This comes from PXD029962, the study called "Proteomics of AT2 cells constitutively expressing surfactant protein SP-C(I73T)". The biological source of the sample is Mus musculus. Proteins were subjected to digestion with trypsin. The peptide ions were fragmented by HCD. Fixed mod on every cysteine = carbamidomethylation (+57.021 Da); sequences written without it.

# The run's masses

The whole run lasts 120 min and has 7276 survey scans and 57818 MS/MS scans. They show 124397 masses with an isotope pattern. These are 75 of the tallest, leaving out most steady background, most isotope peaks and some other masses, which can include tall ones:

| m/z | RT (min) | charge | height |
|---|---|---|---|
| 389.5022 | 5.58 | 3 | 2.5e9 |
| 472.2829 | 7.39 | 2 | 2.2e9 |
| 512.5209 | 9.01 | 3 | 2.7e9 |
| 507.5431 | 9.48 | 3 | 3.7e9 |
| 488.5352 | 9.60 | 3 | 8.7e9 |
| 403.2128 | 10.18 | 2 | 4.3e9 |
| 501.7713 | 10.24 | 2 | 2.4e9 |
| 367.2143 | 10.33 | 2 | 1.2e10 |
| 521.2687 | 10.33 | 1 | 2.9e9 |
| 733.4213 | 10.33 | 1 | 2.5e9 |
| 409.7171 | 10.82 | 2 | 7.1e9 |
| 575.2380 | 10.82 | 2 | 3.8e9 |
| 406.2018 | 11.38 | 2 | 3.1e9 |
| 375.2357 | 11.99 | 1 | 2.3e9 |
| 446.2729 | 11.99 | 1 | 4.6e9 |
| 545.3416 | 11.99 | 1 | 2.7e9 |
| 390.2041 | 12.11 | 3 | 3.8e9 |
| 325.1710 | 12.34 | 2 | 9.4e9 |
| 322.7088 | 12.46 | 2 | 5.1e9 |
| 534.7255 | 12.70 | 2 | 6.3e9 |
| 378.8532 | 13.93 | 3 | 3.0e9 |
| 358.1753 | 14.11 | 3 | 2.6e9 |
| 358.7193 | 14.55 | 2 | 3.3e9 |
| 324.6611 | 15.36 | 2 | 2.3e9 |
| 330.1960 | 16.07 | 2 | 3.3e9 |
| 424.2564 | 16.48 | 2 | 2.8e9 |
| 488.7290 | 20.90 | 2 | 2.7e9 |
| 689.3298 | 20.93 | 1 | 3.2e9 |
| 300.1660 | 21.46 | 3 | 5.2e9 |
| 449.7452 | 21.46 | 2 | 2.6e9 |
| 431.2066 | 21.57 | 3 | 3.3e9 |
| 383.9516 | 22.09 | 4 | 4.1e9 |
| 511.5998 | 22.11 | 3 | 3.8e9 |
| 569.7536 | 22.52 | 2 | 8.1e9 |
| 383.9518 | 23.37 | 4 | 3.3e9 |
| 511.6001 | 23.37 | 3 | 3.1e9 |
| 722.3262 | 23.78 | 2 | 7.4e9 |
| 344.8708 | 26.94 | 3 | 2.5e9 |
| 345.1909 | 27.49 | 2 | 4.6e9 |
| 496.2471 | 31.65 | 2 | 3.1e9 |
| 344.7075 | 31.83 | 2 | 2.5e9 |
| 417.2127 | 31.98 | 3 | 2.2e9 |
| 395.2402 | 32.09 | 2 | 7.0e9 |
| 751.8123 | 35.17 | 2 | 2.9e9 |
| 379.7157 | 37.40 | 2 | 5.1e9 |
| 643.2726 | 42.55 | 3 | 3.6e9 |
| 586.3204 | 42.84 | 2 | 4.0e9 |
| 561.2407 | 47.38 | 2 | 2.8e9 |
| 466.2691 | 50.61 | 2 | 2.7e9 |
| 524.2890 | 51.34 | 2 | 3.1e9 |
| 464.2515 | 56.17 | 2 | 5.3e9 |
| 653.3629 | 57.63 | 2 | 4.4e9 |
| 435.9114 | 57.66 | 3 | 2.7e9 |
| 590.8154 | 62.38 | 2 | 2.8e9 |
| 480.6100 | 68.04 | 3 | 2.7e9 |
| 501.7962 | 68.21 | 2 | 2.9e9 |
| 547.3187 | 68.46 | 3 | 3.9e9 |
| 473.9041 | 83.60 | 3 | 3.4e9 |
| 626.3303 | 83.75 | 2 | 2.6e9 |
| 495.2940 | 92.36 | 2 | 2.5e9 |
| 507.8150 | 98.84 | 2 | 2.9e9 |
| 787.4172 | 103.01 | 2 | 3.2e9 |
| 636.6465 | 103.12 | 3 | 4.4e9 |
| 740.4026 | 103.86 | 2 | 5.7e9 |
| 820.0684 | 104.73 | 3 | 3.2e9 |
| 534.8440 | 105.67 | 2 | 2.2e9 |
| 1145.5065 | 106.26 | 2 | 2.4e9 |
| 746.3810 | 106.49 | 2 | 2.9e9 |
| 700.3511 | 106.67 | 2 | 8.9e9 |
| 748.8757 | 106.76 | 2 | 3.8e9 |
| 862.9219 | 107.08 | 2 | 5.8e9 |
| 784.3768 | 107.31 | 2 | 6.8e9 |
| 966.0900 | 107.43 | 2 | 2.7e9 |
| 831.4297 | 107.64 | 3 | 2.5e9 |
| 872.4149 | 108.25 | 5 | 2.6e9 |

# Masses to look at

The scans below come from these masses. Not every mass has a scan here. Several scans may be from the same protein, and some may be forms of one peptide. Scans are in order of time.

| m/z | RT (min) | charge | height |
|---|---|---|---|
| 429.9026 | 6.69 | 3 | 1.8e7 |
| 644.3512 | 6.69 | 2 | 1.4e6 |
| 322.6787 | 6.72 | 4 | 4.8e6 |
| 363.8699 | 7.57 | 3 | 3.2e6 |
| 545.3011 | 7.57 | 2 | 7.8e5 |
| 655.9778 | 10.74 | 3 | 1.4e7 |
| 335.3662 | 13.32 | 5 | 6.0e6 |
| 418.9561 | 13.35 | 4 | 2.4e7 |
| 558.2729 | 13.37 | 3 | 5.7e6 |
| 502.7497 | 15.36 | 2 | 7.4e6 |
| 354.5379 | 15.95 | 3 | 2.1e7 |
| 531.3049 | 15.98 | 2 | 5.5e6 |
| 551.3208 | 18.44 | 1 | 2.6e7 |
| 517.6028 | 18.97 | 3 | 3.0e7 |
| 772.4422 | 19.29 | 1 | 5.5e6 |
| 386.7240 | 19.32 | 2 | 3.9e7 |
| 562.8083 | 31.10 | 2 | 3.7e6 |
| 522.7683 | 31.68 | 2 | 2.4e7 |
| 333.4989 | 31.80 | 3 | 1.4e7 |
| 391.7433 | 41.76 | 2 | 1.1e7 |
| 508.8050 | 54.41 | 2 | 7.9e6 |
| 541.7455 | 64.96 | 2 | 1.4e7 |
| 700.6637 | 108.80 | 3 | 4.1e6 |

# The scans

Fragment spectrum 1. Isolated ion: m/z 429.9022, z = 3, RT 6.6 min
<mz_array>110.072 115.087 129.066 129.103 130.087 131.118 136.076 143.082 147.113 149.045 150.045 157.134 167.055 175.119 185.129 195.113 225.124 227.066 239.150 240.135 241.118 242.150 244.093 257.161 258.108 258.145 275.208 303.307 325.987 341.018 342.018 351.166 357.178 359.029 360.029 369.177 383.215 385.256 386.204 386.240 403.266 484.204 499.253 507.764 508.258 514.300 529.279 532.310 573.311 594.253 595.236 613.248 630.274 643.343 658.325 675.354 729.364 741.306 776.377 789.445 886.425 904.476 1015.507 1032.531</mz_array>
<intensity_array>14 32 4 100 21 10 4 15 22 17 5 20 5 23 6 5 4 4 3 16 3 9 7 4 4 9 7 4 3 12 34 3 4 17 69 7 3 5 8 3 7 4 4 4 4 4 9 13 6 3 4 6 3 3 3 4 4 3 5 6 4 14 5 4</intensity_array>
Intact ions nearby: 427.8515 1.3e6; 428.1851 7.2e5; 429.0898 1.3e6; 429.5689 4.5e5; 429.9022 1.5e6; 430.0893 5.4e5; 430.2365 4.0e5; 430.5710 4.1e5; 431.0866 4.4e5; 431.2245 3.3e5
Peak assignments:
ion	m/z
y1 +K	147.113
y2 +K	275.208
y3 +Q	403.266
y4 +E	532.310
y6 +EK	789.445
y7 +D	904.476
y8 +Q	1032.531
y9++ +L	573.311
b2 +AA	143.082
b5 +LQD	499.253
y1-H2O	129.103
y1-NH3	130.087
y3-H2O	385.256
y3-NH3	386.240
y4-H2O	514.300
y4-NH3++	258.145
y8-NH3	1015.507
y8-H2O++	507.764
y8-NH3++	508.258
a2	115.087
internal LQD	357.178
internal KEQ	386.204
Proposed peptide: AALQDEKEQKK 0.99
Protein: Cytochrome P450 4B1 (Cyp4b1, Q64462)

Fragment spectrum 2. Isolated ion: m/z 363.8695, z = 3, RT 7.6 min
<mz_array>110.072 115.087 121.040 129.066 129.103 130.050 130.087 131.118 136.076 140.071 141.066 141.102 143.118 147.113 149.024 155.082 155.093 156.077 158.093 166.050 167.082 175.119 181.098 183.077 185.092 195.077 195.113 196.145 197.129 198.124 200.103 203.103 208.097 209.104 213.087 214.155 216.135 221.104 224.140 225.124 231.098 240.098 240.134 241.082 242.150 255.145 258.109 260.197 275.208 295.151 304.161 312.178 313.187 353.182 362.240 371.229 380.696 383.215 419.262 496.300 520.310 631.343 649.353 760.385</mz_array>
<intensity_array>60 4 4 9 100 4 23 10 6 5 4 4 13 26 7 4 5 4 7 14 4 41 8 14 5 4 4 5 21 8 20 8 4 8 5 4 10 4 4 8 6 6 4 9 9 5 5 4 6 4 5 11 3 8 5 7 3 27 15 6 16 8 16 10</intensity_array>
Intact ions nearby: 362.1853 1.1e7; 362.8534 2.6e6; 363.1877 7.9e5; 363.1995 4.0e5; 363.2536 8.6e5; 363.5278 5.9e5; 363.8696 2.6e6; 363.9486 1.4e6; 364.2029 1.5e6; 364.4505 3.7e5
Peak assignments:
ion	m/z
y1 +K	147.113
y2 +K	275.208
y3 +S	362.240
y4 +G	419.262
y5 +T	520.310
y6 +E	649.353
b2 +AQ	200.103
b3 +L	313.187
y1-H2O	129.103
y1-NH3	130.087
y6-H2O	631.343
y7-NH3	760.385
y7-NH3++	380.696
b2-NH3	183.077
Proposed peptide: AQLQETGSKK 0.99
Protein: Envoplakin (Evpl, Q9D952)

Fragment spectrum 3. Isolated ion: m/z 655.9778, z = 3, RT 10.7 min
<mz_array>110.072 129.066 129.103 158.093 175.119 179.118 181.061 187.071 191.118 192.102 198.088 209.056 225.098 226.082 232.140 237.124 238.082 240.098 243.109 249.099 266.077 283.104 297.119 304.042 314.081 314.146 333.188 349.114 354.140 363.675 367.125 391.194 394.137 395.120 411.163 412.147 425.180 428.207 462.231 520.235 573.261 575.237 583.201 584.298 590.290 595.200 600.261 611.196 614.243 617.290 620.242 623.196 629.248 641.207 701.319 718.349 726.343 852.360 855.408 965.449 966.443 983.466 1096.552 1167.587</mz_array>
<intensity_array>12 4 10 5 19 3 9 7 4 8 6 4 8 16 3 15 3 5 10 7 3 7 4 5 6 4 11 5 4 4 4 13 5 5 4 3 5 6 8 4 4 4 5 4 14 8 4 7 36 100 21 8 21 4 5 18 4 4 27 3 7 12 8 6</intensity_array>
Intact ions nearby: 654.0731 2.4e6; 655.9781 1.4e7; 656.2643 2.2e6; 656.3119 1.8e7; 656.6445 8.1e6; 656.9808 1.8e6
Peak assignments:
ion	m/z
y1 +R	175.119
y2 +G	232.140
y3 +T	333.188
y4 +E	462.231
y5 +Q	590.290
y6 +Q	718.349
y7 +H	855.408
y7++	428.207
y9 +LQ	1096.552
y10 +A	1167.587
y10++	584.298
b2 +QN	243.109
y1-NH3	158.093
y5-NH3	573.261
y6-NH3	701.319
b2-H2O	225.098
b2-NH3	226.082
b3-NH3	283.104
b4-H2O	411.163
b4-NH3	412.147
b8-H2O	852.360
b9-H2O	965.449
p++	983.466
internal NQA	314.146
imm. H	110.072
Proposed peptide: QNGEQNQALQHQQETGR 0.99
Protein: Envoplakin (Evpl, Q9D952)

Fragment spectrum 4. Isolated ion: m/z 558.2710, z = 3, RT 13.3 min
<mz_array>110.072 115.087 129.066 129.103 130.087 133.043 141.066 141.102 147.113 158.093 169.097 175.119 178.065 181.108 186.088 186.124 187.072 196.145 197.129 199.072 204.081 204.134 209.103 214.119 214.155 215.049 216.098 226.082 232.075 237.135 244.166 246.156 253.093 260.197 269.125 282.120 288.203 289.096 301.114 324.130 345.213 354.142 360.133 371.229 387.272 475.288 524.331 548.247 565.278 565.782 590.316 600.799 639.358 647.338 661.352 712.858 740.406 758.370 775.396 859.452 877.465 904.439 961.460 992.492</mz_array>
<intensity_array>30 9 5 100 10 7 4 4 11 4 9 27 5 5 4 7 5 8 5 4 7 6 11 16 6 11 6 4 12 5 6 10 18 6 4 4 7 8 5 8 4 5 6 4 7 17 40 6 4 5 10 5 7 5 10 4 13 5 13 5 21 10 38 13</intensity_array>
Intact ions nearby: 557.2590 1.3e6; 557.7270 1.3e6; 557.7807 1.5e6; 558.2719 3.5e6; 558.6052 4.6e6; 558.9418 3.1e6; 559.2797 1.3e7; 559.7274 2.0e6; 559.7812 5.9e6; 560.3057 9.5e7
Peak assignments:
ion	m/z
y1 +R	175.119
y2 +I	288.203
y3 +V	387.272
y4 +H	524.331
y5 +D	639.358
y6 +T	740.406
y7 +H	877.465
y8 +D	992.492
y9++ +H	565.278
y10++ +A	600.799
b2 +AC	232.075
b3 +Q	360.133
y1-NH3	158.093
y7-H2O	859.452
y12-NH3++	712.858
a2	204.081
internal AHD	324.130
internal DHT	354.142
imm. H	110.072
imm. C(cam)	133.043
y9++ isotope	565.782
Proposed peptide: ACQIAHDHTDHVIR 0.99
Protein: Cytochrome P450 4B1 (Cyp4b1, Q64462)

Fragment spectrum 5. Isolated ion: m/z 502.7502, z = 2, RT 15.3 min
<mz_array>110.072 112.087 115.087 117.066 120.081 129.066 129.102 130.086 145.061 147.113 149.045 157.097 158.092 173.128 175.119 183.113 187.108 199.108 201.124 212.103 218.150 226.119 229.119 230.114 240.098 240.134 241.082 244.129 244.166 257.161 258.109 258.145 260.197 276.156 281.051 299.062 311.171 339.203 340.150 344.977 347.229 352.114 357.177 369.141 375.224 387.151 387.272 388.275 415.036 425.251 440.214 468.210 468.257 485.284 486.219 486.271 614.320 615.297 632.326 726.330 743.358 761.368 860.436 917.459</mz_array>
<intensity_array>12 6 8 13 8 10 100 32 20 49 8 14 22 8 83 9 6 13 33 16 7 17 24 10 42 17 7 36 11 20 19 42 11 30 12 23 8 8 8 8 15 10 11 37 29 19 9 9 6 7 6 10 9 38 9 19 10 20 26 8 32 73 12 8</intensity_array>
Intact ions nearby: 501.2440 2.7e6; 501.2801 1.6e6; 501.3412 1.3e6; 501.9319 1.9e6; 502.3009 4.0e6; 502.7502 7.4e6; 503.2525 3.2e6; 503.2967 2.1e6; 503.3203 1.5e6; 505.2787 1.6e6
Peak assignments:
ion	m/z
y1 +K	147.113
y2 +E	276.156
y3 +V	375.224
y5 +QE	632.326
y6 +E	761.368
y7 +V	860.436
y8 +G	917.459
b2 +SG	145.061
b3 +V	244.129
y1-H2O	129.102
y1-NH3	130.086
y2-H2O	258.145
y5-H2O	614.320
y5-NH3	615.297
y6-H2O	743.358
b3-H2O	226.119
a2	117.066
internal VEQ	357.177
internal EQE-H2O	369.141
internal EQE	387.151
internal VEQE	486.219
Proposed peptide: SGVEQEVEK 0.99
Protein: Envoplakin (Evpl, Q9D952)

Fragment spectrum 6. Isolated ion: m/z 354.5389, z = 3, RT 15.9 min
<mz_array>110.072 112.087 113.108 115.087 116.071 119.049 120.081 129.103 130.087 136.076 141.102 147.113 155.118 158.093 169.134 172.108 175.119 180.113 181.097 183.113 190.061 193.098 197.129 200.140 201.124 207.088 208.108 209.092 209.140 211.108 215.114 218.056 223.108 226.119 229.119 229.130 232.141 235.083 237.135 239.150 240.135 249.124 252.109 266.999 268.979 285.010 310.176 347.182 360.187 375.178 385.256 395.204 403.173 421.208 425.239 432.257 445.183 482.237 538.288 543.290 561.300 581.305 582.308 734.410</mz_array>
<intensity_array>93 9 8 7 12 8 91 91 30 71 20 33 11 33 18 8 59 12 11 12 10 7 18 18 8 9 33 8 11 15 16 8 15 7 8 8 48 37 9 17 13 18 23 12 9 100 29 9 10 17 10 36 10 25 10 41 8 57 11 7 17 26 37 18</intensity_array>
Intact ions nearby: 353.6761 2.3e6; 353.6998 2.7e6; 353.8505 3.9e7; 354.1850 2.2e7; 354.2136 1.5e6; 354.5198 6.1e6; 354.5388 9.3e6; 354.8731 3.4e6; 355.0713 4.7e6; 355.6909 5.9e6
Peak assignments:
ion	m/z
y1 +K	147.113
y2 +Y	310.176
y4 +VE	538.288
y6 +PV	734.410
y1-H2O	129.103
y1-NH3	130.087
y3-H2O	421.208
y3-H2O++	211.108
a2	172.108
imm. Y	136.076
Proposed peptide: AQKPVVEYK 0.98
Protein: Envoplakin (Evpl, Q9D952)

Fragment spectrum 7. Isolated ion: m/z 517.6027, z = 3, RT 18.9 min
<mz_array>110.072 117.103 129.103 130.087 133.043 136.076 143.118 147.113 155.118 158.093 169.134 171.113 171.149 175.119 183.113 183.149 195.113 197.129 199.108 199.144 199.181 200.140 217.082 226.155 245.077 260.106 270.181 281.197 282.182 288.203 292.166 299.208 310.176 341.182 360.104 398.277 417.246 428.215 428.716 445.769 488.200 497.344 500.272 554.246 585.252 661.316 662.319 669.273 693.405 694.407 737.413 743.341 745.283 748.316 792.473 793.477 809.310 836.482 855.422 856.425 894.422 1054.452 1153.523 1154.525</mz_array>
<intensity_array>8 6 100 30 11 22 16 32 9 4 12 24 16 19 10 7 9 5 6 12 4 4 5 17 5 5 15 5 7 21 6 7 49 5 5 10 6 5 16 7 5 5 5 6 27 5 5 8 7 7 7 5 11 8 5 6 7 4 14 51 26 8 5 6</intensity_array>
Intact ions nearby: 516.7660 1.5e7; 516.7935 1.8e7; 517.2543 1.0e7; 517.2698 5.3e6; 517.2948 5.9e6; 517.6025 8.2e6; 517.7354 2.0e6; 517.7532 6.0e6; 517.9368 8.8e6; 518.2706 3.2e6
Peak assignments:
ion	m/z
y1 +K	147.113
y2 +Y	310.176
y4 +ED	554.246
y5 +D	669.273
y7 +PK	894.422
y8 +C	1054.452
y9 +V	1153.523
b2 +KA	200.140
b3 +V	299.208
b4 +V	398.277
b5 +V	497.344
y1-H2O	129.103
y1-NH3	130.087
y2-H2O	292.166
b2-NH3	183.113
b3-H2O	281.197
b3-NH3	282.182
internal AVV	270.181
internal PKD	341.182
internal DED	360.104
internal KDED	488.200
internal PKDED	585.252
internal PKDEDY	748.316
imm. C(cam)	133.043
imm. Y	136.076
y9 isotope	1154.525
Proposed peptide: KAVVVCPKDEDYK 0.99
Protein: Heterogeneous nuclear ribonucleoprotein U (Hnrnpu, Q8VEK3)

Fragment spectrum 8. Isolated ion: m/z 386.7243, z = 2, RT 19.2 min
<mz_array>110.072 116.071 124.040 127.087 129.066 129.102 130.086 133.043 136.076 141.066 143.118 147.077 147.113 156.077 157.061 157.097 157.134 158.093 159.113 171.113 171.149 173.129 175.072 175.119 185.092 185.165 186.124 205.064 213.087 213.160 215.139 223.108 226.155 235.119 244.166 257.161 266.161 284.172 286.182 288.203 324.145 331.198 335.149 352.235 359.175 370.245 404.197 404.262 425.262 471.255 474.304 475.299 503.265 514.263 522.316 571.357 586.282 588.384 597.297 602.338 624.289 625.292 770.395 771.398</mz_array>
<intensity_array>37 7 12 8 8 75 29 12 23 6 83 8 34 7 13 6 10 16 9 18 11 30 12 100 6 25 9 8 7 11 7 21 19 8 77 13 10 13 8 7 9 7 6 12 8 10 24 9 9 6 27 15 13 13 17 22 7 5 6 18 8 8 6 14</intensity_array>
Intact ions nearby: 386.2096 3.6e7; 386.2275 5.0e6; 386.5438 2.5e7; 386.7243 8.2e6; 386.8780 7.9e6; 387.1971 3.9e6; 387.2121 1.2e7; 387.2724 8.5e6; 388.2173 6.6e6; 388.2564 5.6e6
Peak assignments:
ion	m/z
y1 +K	147.113
y2 +P	244.166
y3 +C	404.197
y4 +V	503.265
y5 +V	602.338
b2 +AV	171.113
y1-H2O	129.102
y1-NH3	130.086
y2-H2O	226.155
a2	143.118
internal VVC	359.175
imm. C(cam)	133.043
Proposed peptide: AVVVCPK 0.95
Protein: Heterogeneous nuclear ribonucleoprotein U (Hnrnpu, Q8VEK3)

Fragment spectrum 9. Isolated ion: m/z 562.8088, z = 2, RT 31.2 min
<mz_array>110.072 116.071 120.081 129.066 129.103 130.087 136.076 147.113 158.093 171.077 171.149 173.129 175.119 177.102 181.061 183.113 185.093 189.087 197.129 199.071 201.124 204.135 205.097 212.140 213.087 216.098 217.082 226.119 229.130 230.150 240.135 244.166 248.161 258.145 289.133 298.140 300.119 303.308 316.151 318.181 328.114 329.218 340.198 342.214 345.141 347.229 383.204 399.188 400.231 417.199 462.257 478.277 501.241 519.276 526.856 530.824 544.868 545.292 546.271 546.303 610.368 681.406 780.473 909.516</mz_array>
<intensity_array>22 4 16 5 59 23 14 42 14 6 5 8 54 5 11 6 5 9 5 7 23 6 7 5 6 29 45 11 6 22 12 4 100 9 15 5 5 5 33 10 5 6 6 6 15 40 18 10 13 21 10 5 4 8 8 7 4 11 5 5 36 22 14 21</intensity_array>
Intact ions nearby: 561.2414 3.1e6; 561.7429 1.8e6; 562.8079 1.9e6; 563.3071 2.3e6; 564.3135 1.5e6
Peak assignments:
ion	m/z
y1 +R	175.119
y3 +PQ	400.231
y5 +PL	610.368
y6 +A	681.406
y7 +V	780.473
y8 +E	909.516
b2 +SQ	216.098
b3 +E	345.141
y1-NH3	158.093
y3-NH3	383.204
b2-NH3	199.071
b3-NH3	328.114
Proposed peptide: SQEVAPLPQR 0.99
Protein: Envoplakin (Evpl, Q9D952)

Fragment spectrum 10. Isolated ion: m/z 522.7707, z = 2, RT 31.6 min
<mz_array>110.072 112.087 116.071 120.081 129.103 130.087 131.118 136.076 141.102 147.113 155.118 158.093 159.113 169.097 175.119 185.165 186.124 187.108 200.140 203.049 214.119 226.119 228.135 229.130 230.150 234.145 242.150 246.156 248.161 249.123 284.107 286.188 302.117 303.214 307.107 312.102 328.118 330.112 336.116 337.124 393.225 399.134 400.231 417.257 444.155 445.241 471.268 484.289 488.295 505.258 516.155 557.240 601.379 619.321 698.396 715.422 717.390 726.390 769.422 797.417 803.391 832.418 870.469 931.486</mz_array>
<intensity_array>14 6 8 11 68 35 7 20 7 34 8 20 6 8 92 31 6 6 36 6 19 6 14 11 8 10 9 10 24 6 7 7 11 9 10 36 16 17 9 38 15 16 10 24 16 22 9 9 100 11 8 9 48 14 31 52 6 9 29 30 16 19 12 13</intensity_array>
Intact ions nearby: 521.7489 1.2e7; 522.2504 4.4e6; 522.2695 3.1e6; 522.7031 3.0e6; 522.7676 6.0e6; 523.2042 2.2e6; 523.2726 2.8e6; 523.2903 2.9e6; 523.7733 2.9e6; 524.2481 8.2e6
Peak assignments:
ion	m/z
y1 +R	175.119
y2 +A	246.156
y7	803.391
b2 +LQ	242.150
y1-NH3	158.093
y2-NH3	229.130
imm. R-NH3	112.087
Proposed peptide: LQIEEDAAR 0.90
Protein: Envoplakin (Evpl, Q9D952)

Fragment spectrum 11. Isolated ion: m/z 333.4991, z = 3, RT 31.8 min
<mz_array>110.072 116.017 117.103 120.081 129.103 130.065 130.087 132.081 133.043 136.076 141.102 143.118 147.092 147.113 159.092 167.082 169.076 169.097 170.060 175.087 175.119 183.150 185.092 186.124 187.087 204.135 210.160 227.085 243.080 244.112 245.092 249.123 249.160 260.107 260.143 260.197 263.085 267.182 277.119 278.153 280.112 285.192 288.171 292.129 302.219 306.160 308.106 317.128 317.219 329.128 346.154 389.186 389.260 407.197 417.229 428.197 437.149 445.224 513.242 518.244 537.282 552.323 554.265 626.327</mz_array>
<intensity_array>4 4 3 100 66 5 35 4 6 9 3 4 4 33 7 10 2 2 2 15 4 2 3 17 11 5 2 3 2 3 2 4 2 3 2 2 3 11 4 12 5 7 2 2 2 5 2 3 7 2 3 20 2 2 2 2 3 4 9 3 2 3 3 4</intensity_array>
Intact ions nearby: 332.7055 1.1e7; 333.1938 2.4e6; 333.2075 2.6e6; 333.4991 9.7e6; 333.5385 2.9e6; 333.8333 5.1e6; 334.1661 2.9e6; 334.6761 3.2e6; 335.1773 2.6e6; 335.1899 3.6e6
Peak assignments:
ion	m/z
y1 +K	147.113
y2 +M	278.153
y3 +E	407.197
y4 +F	554.265
b2 +GK	186.124
b3 +V	285.192
b4 +C	445.224
y1-H2O	129.103
y1-NH3	130.087
y2-H2O	260.143
y3-H2O	389.186
b2-NH3	169.097
b3-H2O	267.182
b4-NH3	428.197
a4	417.229
internal FE-CO	249.123
internal VC	260.107
internal FE	277.119
internal CF-CO	280.112
internal CF	308.106
internal CFE	437.149
imm. F	120.081
imm. C(cam)	133.043
Proposed peptide: GKVCFEMK 0.99
Protein: Heterogeneous nuclear ribonucleoprotein U (Hnrnpu, Q8VEK3)

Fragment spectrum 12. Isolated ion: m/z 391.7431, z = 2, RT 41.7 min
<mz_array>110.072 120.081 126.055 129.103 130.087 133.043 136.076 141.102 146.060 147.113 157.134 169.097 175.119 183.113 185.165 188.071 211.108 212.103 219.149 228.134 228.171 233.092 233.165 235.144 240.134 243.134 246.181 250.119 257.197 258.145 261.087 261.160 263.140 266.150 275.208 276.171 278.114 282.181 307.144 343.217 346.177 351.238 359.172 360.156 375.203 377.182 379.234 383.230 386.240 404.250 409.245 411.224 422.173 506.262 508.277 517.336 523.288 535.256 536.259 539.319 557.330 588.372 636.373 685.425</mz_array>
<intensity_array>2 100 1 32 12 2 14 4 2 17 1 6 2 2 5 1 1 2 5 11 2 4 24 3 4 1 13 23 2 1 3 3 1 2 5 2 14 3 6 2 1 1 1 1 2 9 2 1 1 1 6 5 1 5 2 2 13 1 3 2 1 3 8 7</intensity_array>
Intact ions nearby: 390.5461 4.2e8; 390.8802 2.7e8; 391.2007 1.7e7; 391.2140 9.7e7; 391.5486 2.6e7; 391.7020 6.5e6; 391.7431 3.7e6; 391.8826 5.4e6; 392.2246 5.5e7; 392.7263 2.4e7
Peak assignments:
ion	m/z
y1 +K	147.113
y2 +K	275.208
y3 +E	404.250
b3 +ALP	282.181
b4 +P	379.234
b5 +E	508.277
b6 +K	636.373
y1-H2O	129.103
y1-NH3	130.087
y2-H2O	257.197
y3-H2O	386.240
a2	157.134
a4	351.238
p-NH3++	383.230
Proposed peptide: ALPPEKK 0.25
Protein: Heterogeneous nuclear ribonucleoprotein U (Hnrnpu, Q8VEK3) (or a close relative), if the peptide is right

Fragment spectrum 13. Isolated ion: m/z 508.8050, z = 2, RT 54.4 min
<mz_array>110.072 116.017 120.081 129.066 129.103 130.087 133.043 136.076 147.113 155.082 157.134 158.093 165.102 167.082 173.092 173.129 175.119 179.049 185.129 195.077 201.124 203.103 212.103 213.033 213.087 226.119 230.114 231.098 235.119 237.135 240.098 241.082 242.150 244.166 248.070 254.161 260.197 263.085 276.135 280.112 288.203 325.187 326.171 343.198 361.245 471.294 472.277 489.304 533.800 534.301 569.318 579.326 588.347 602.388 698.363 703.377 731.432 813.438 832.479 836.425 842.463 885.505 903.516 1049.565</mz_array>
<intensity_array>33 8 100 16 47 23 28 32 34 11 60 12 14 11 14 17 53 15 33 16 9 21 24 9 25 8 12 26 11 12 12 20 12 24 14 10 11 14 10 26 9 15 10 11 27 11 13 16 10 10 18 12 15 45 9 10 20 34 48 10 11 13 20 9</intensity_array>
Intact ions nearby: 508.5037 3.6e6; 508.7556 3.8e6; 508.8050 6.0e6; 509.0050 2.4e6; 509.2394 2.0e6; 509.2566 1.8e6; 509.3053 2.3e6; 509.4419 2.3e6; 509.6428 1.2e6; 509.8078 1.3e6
Peak assignments:
ion	m/z
y1 +K	147.113
y2 +L	260.197
y3 +T	361.245
y4 +Q	489.304
y5 +L	602.388
y6 +E	731.432
y7 +T	832.479
y8 +A	903.516
b2 +LA	185.129
y1-H2O	129.103
y1-NH3	130.087
y4-H2O	471.294
y4-NH3	472.277
y8-H2O	885.505
a2	157.134
internal LQT-H2O	325.187
internal LQT	343.198
Proposed peptide: LATELQTLK 0.99
Protein: Envoplakin (Evpl, Q9D952)

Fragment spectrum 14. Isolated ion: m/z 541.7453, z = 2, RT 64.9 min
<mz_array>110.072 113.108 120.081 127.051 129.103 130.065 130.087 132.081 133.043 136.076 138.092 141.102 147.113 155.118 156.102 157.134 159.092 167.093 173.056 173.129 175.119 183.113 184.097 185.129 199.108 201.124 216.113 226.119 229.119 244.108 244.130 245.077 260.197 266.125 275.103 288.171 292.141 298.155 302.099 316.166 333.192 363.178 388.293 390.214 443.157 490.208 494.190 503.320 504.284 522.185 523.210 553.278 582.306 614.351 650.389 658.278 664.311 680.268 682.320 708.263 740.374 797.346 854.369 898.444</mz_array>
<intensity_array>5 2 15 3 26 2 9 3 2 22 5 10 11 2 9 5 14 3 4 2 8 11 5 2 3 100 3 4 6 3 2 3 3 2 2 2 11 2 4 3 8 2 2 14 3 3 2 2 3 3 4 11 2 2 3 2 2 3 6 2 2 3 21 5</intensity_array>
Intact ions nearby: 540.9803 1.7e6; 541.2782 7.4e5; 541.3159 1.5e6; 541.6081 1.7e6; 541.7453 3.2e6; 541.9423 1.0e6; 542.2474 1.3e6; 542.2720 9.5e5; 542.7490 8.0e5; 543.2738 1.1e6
Peak assignments:
ion	m/z
y1 +K	147.113
y2 +W	333.192
y3 +G	390.214
y4 +Y	553.278
y5 +E	682.320
y6 +D	797.346
y7 +G	854.369
b2 +DL	229.119
y1-H2O	129.103
y1-NH3	130.087
y2-NH3	316.166
y5-H2O	664.311
a2	201.124
internal GD	173.056
internal GW-CO	216.113
internal GW	244.108
internal DE	245.077
internal GDE	302.099
imm. Y	136.076
imm. W	159.092
Proposed peptide: DLGDEYGWK 0.99
Protein: Transmembrane 9 superfamily member 3 (Tm9sf3, Q9ET30)

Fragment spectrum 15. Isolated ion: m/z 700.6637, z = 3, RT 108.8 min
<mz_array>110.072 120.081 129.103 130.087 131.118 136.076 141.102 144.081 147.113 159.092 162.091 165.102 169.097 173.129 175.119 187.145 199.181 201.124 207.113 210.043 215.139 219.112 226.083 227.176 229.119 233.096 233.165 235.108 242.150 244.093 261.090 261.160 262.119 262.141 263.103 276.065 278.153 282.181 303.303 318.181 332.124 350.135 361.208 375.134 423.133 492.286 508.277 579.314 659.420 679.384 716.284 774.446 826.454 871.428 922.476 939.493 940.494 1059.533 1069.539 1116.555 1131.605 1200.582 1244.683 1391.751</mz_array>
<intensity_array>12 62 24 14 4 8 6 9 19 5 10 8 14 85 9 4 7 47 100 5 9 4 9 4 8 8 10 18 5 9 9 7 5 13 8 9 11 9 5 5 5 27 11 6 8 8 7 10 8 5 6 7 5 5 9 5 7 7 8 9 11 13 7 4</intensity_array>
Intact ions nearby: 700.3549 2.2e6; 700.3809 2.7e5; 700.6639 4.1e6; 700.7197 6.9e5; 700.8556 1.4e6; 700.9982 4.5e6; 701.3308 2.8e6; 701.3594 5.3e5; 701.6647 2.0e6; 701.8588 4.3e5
Peak assignments:
ion	m/z
y1 +K	147.113
y2 +M	278.153
y4 +TL	492.286
y8	922.476
y9 +H	1059.533
y10 +G	1116.555
b2 +SF	235.108
b3 +D	350.135
y1-H2O	129.103
y1-NH3	130.087
b3-H2O	332.124
a2	207.113
internal CDV	375.134
internal FCD	423.133
imm. H	110.072
imm. F	120.081
Proposed peptide: SFDIFCDVGHMALDTLMK 0.90
Protein: Cytochrome P450 4B1 (Cyp4b1, Q64462)
Likely co-fragmented peptide: TVMENFVAFVDK (2+, m/z 700.35): b2 201.124, y2 262.141, y3 361.208, y4 508.277, y5 579.314, y8 939.493

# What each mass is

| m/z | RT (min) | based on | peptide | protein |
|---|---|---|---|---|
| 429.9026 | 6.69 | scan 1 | AALQDEKEQKK | Cyp4b1 |
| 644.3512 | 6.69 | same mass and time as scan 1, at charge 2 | AALQDEKEQKK | Cyp4b1 |
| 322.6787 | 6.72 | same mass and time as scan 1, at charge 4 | AALQDEKEQKK | Cyp4b1 |
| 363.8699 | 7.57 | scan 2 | AQLQETGSKK | Evpl |
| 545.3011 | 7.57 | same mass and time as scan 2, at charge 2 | AQLQETGSKK | Evpl |
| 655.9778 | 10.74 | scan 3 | QNGEQNQALQHQQETGR | Evpl |
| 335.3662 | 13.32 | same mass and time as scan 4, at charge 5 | ACQIAHDHTDHVIR | Cyp4b1 |
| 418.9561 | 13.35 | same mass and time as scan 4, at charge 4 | ACQIAHDHTDHVIR | Cyp4b1 |
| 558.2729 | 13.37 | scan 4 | ACQIAHDHTDHVIR | Cyp4b1 |
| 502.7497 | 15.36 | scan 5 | SGVEQEVEK | Evpl |
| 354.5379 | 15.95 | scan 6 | AQKPVVEYK | Evpl |
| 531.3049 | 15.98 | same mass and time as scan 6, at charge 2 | AQKPVVEYK | Evpl |
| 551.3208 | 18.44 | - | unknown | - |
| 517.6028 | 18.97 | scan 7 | KAVVVCPKDEDYK | Hnrnpu |
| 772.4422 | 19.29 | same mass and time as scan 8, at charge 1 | AVVVCPK | Hnrnpu |
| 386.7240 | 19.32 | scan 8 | AVVVCPK | Hnrnpu |
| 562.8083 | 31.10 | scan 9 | SQEVAPLPQR | Evpl |
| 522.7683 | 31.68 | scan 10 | LQIEEDAAR | Evpl |
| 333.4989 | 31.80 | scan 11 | GKVCFEMK | Hnrnpu |
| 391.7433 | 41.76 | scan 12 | ALPPEKK (only a guess) | Hnrnpu (or a close relative), if the peptide is right |
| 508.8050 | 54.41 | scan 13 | LATELQTLK | Evpl |
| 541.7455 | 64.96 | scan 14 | DLGDEYGWK | Tm9sf3 |
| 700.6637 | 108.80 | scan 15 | SFDIFCDVGHMALDTLMK | Cyp4b1 |

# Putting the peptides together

- Scans 1, 4 and 15: 3 peptides of Cytochrome P450 4B1 (Cyp4b1, Q64462). These scans cover residues 177-194, 249-262 and 266-276 of its 511 residues.
- Scans 2, 3, 5, 6, 9, 10 and 13: 7 peptides of Envoplakin (Evpl, Q9D952). These scans cover residues 69-85, 399-408, 481-489, 1098-1106, 1216-1234 and 1244-1252 of its 2035 residues.
- Scans 7, 8 and 11: 3 peptides of Heterogeneous nuclear ribonucleoprotein U (Hnrnpu, Q8VEK3). These scans cover residues 308-315 and 578-590 of its 800 residues. Scan 12 may belong here too.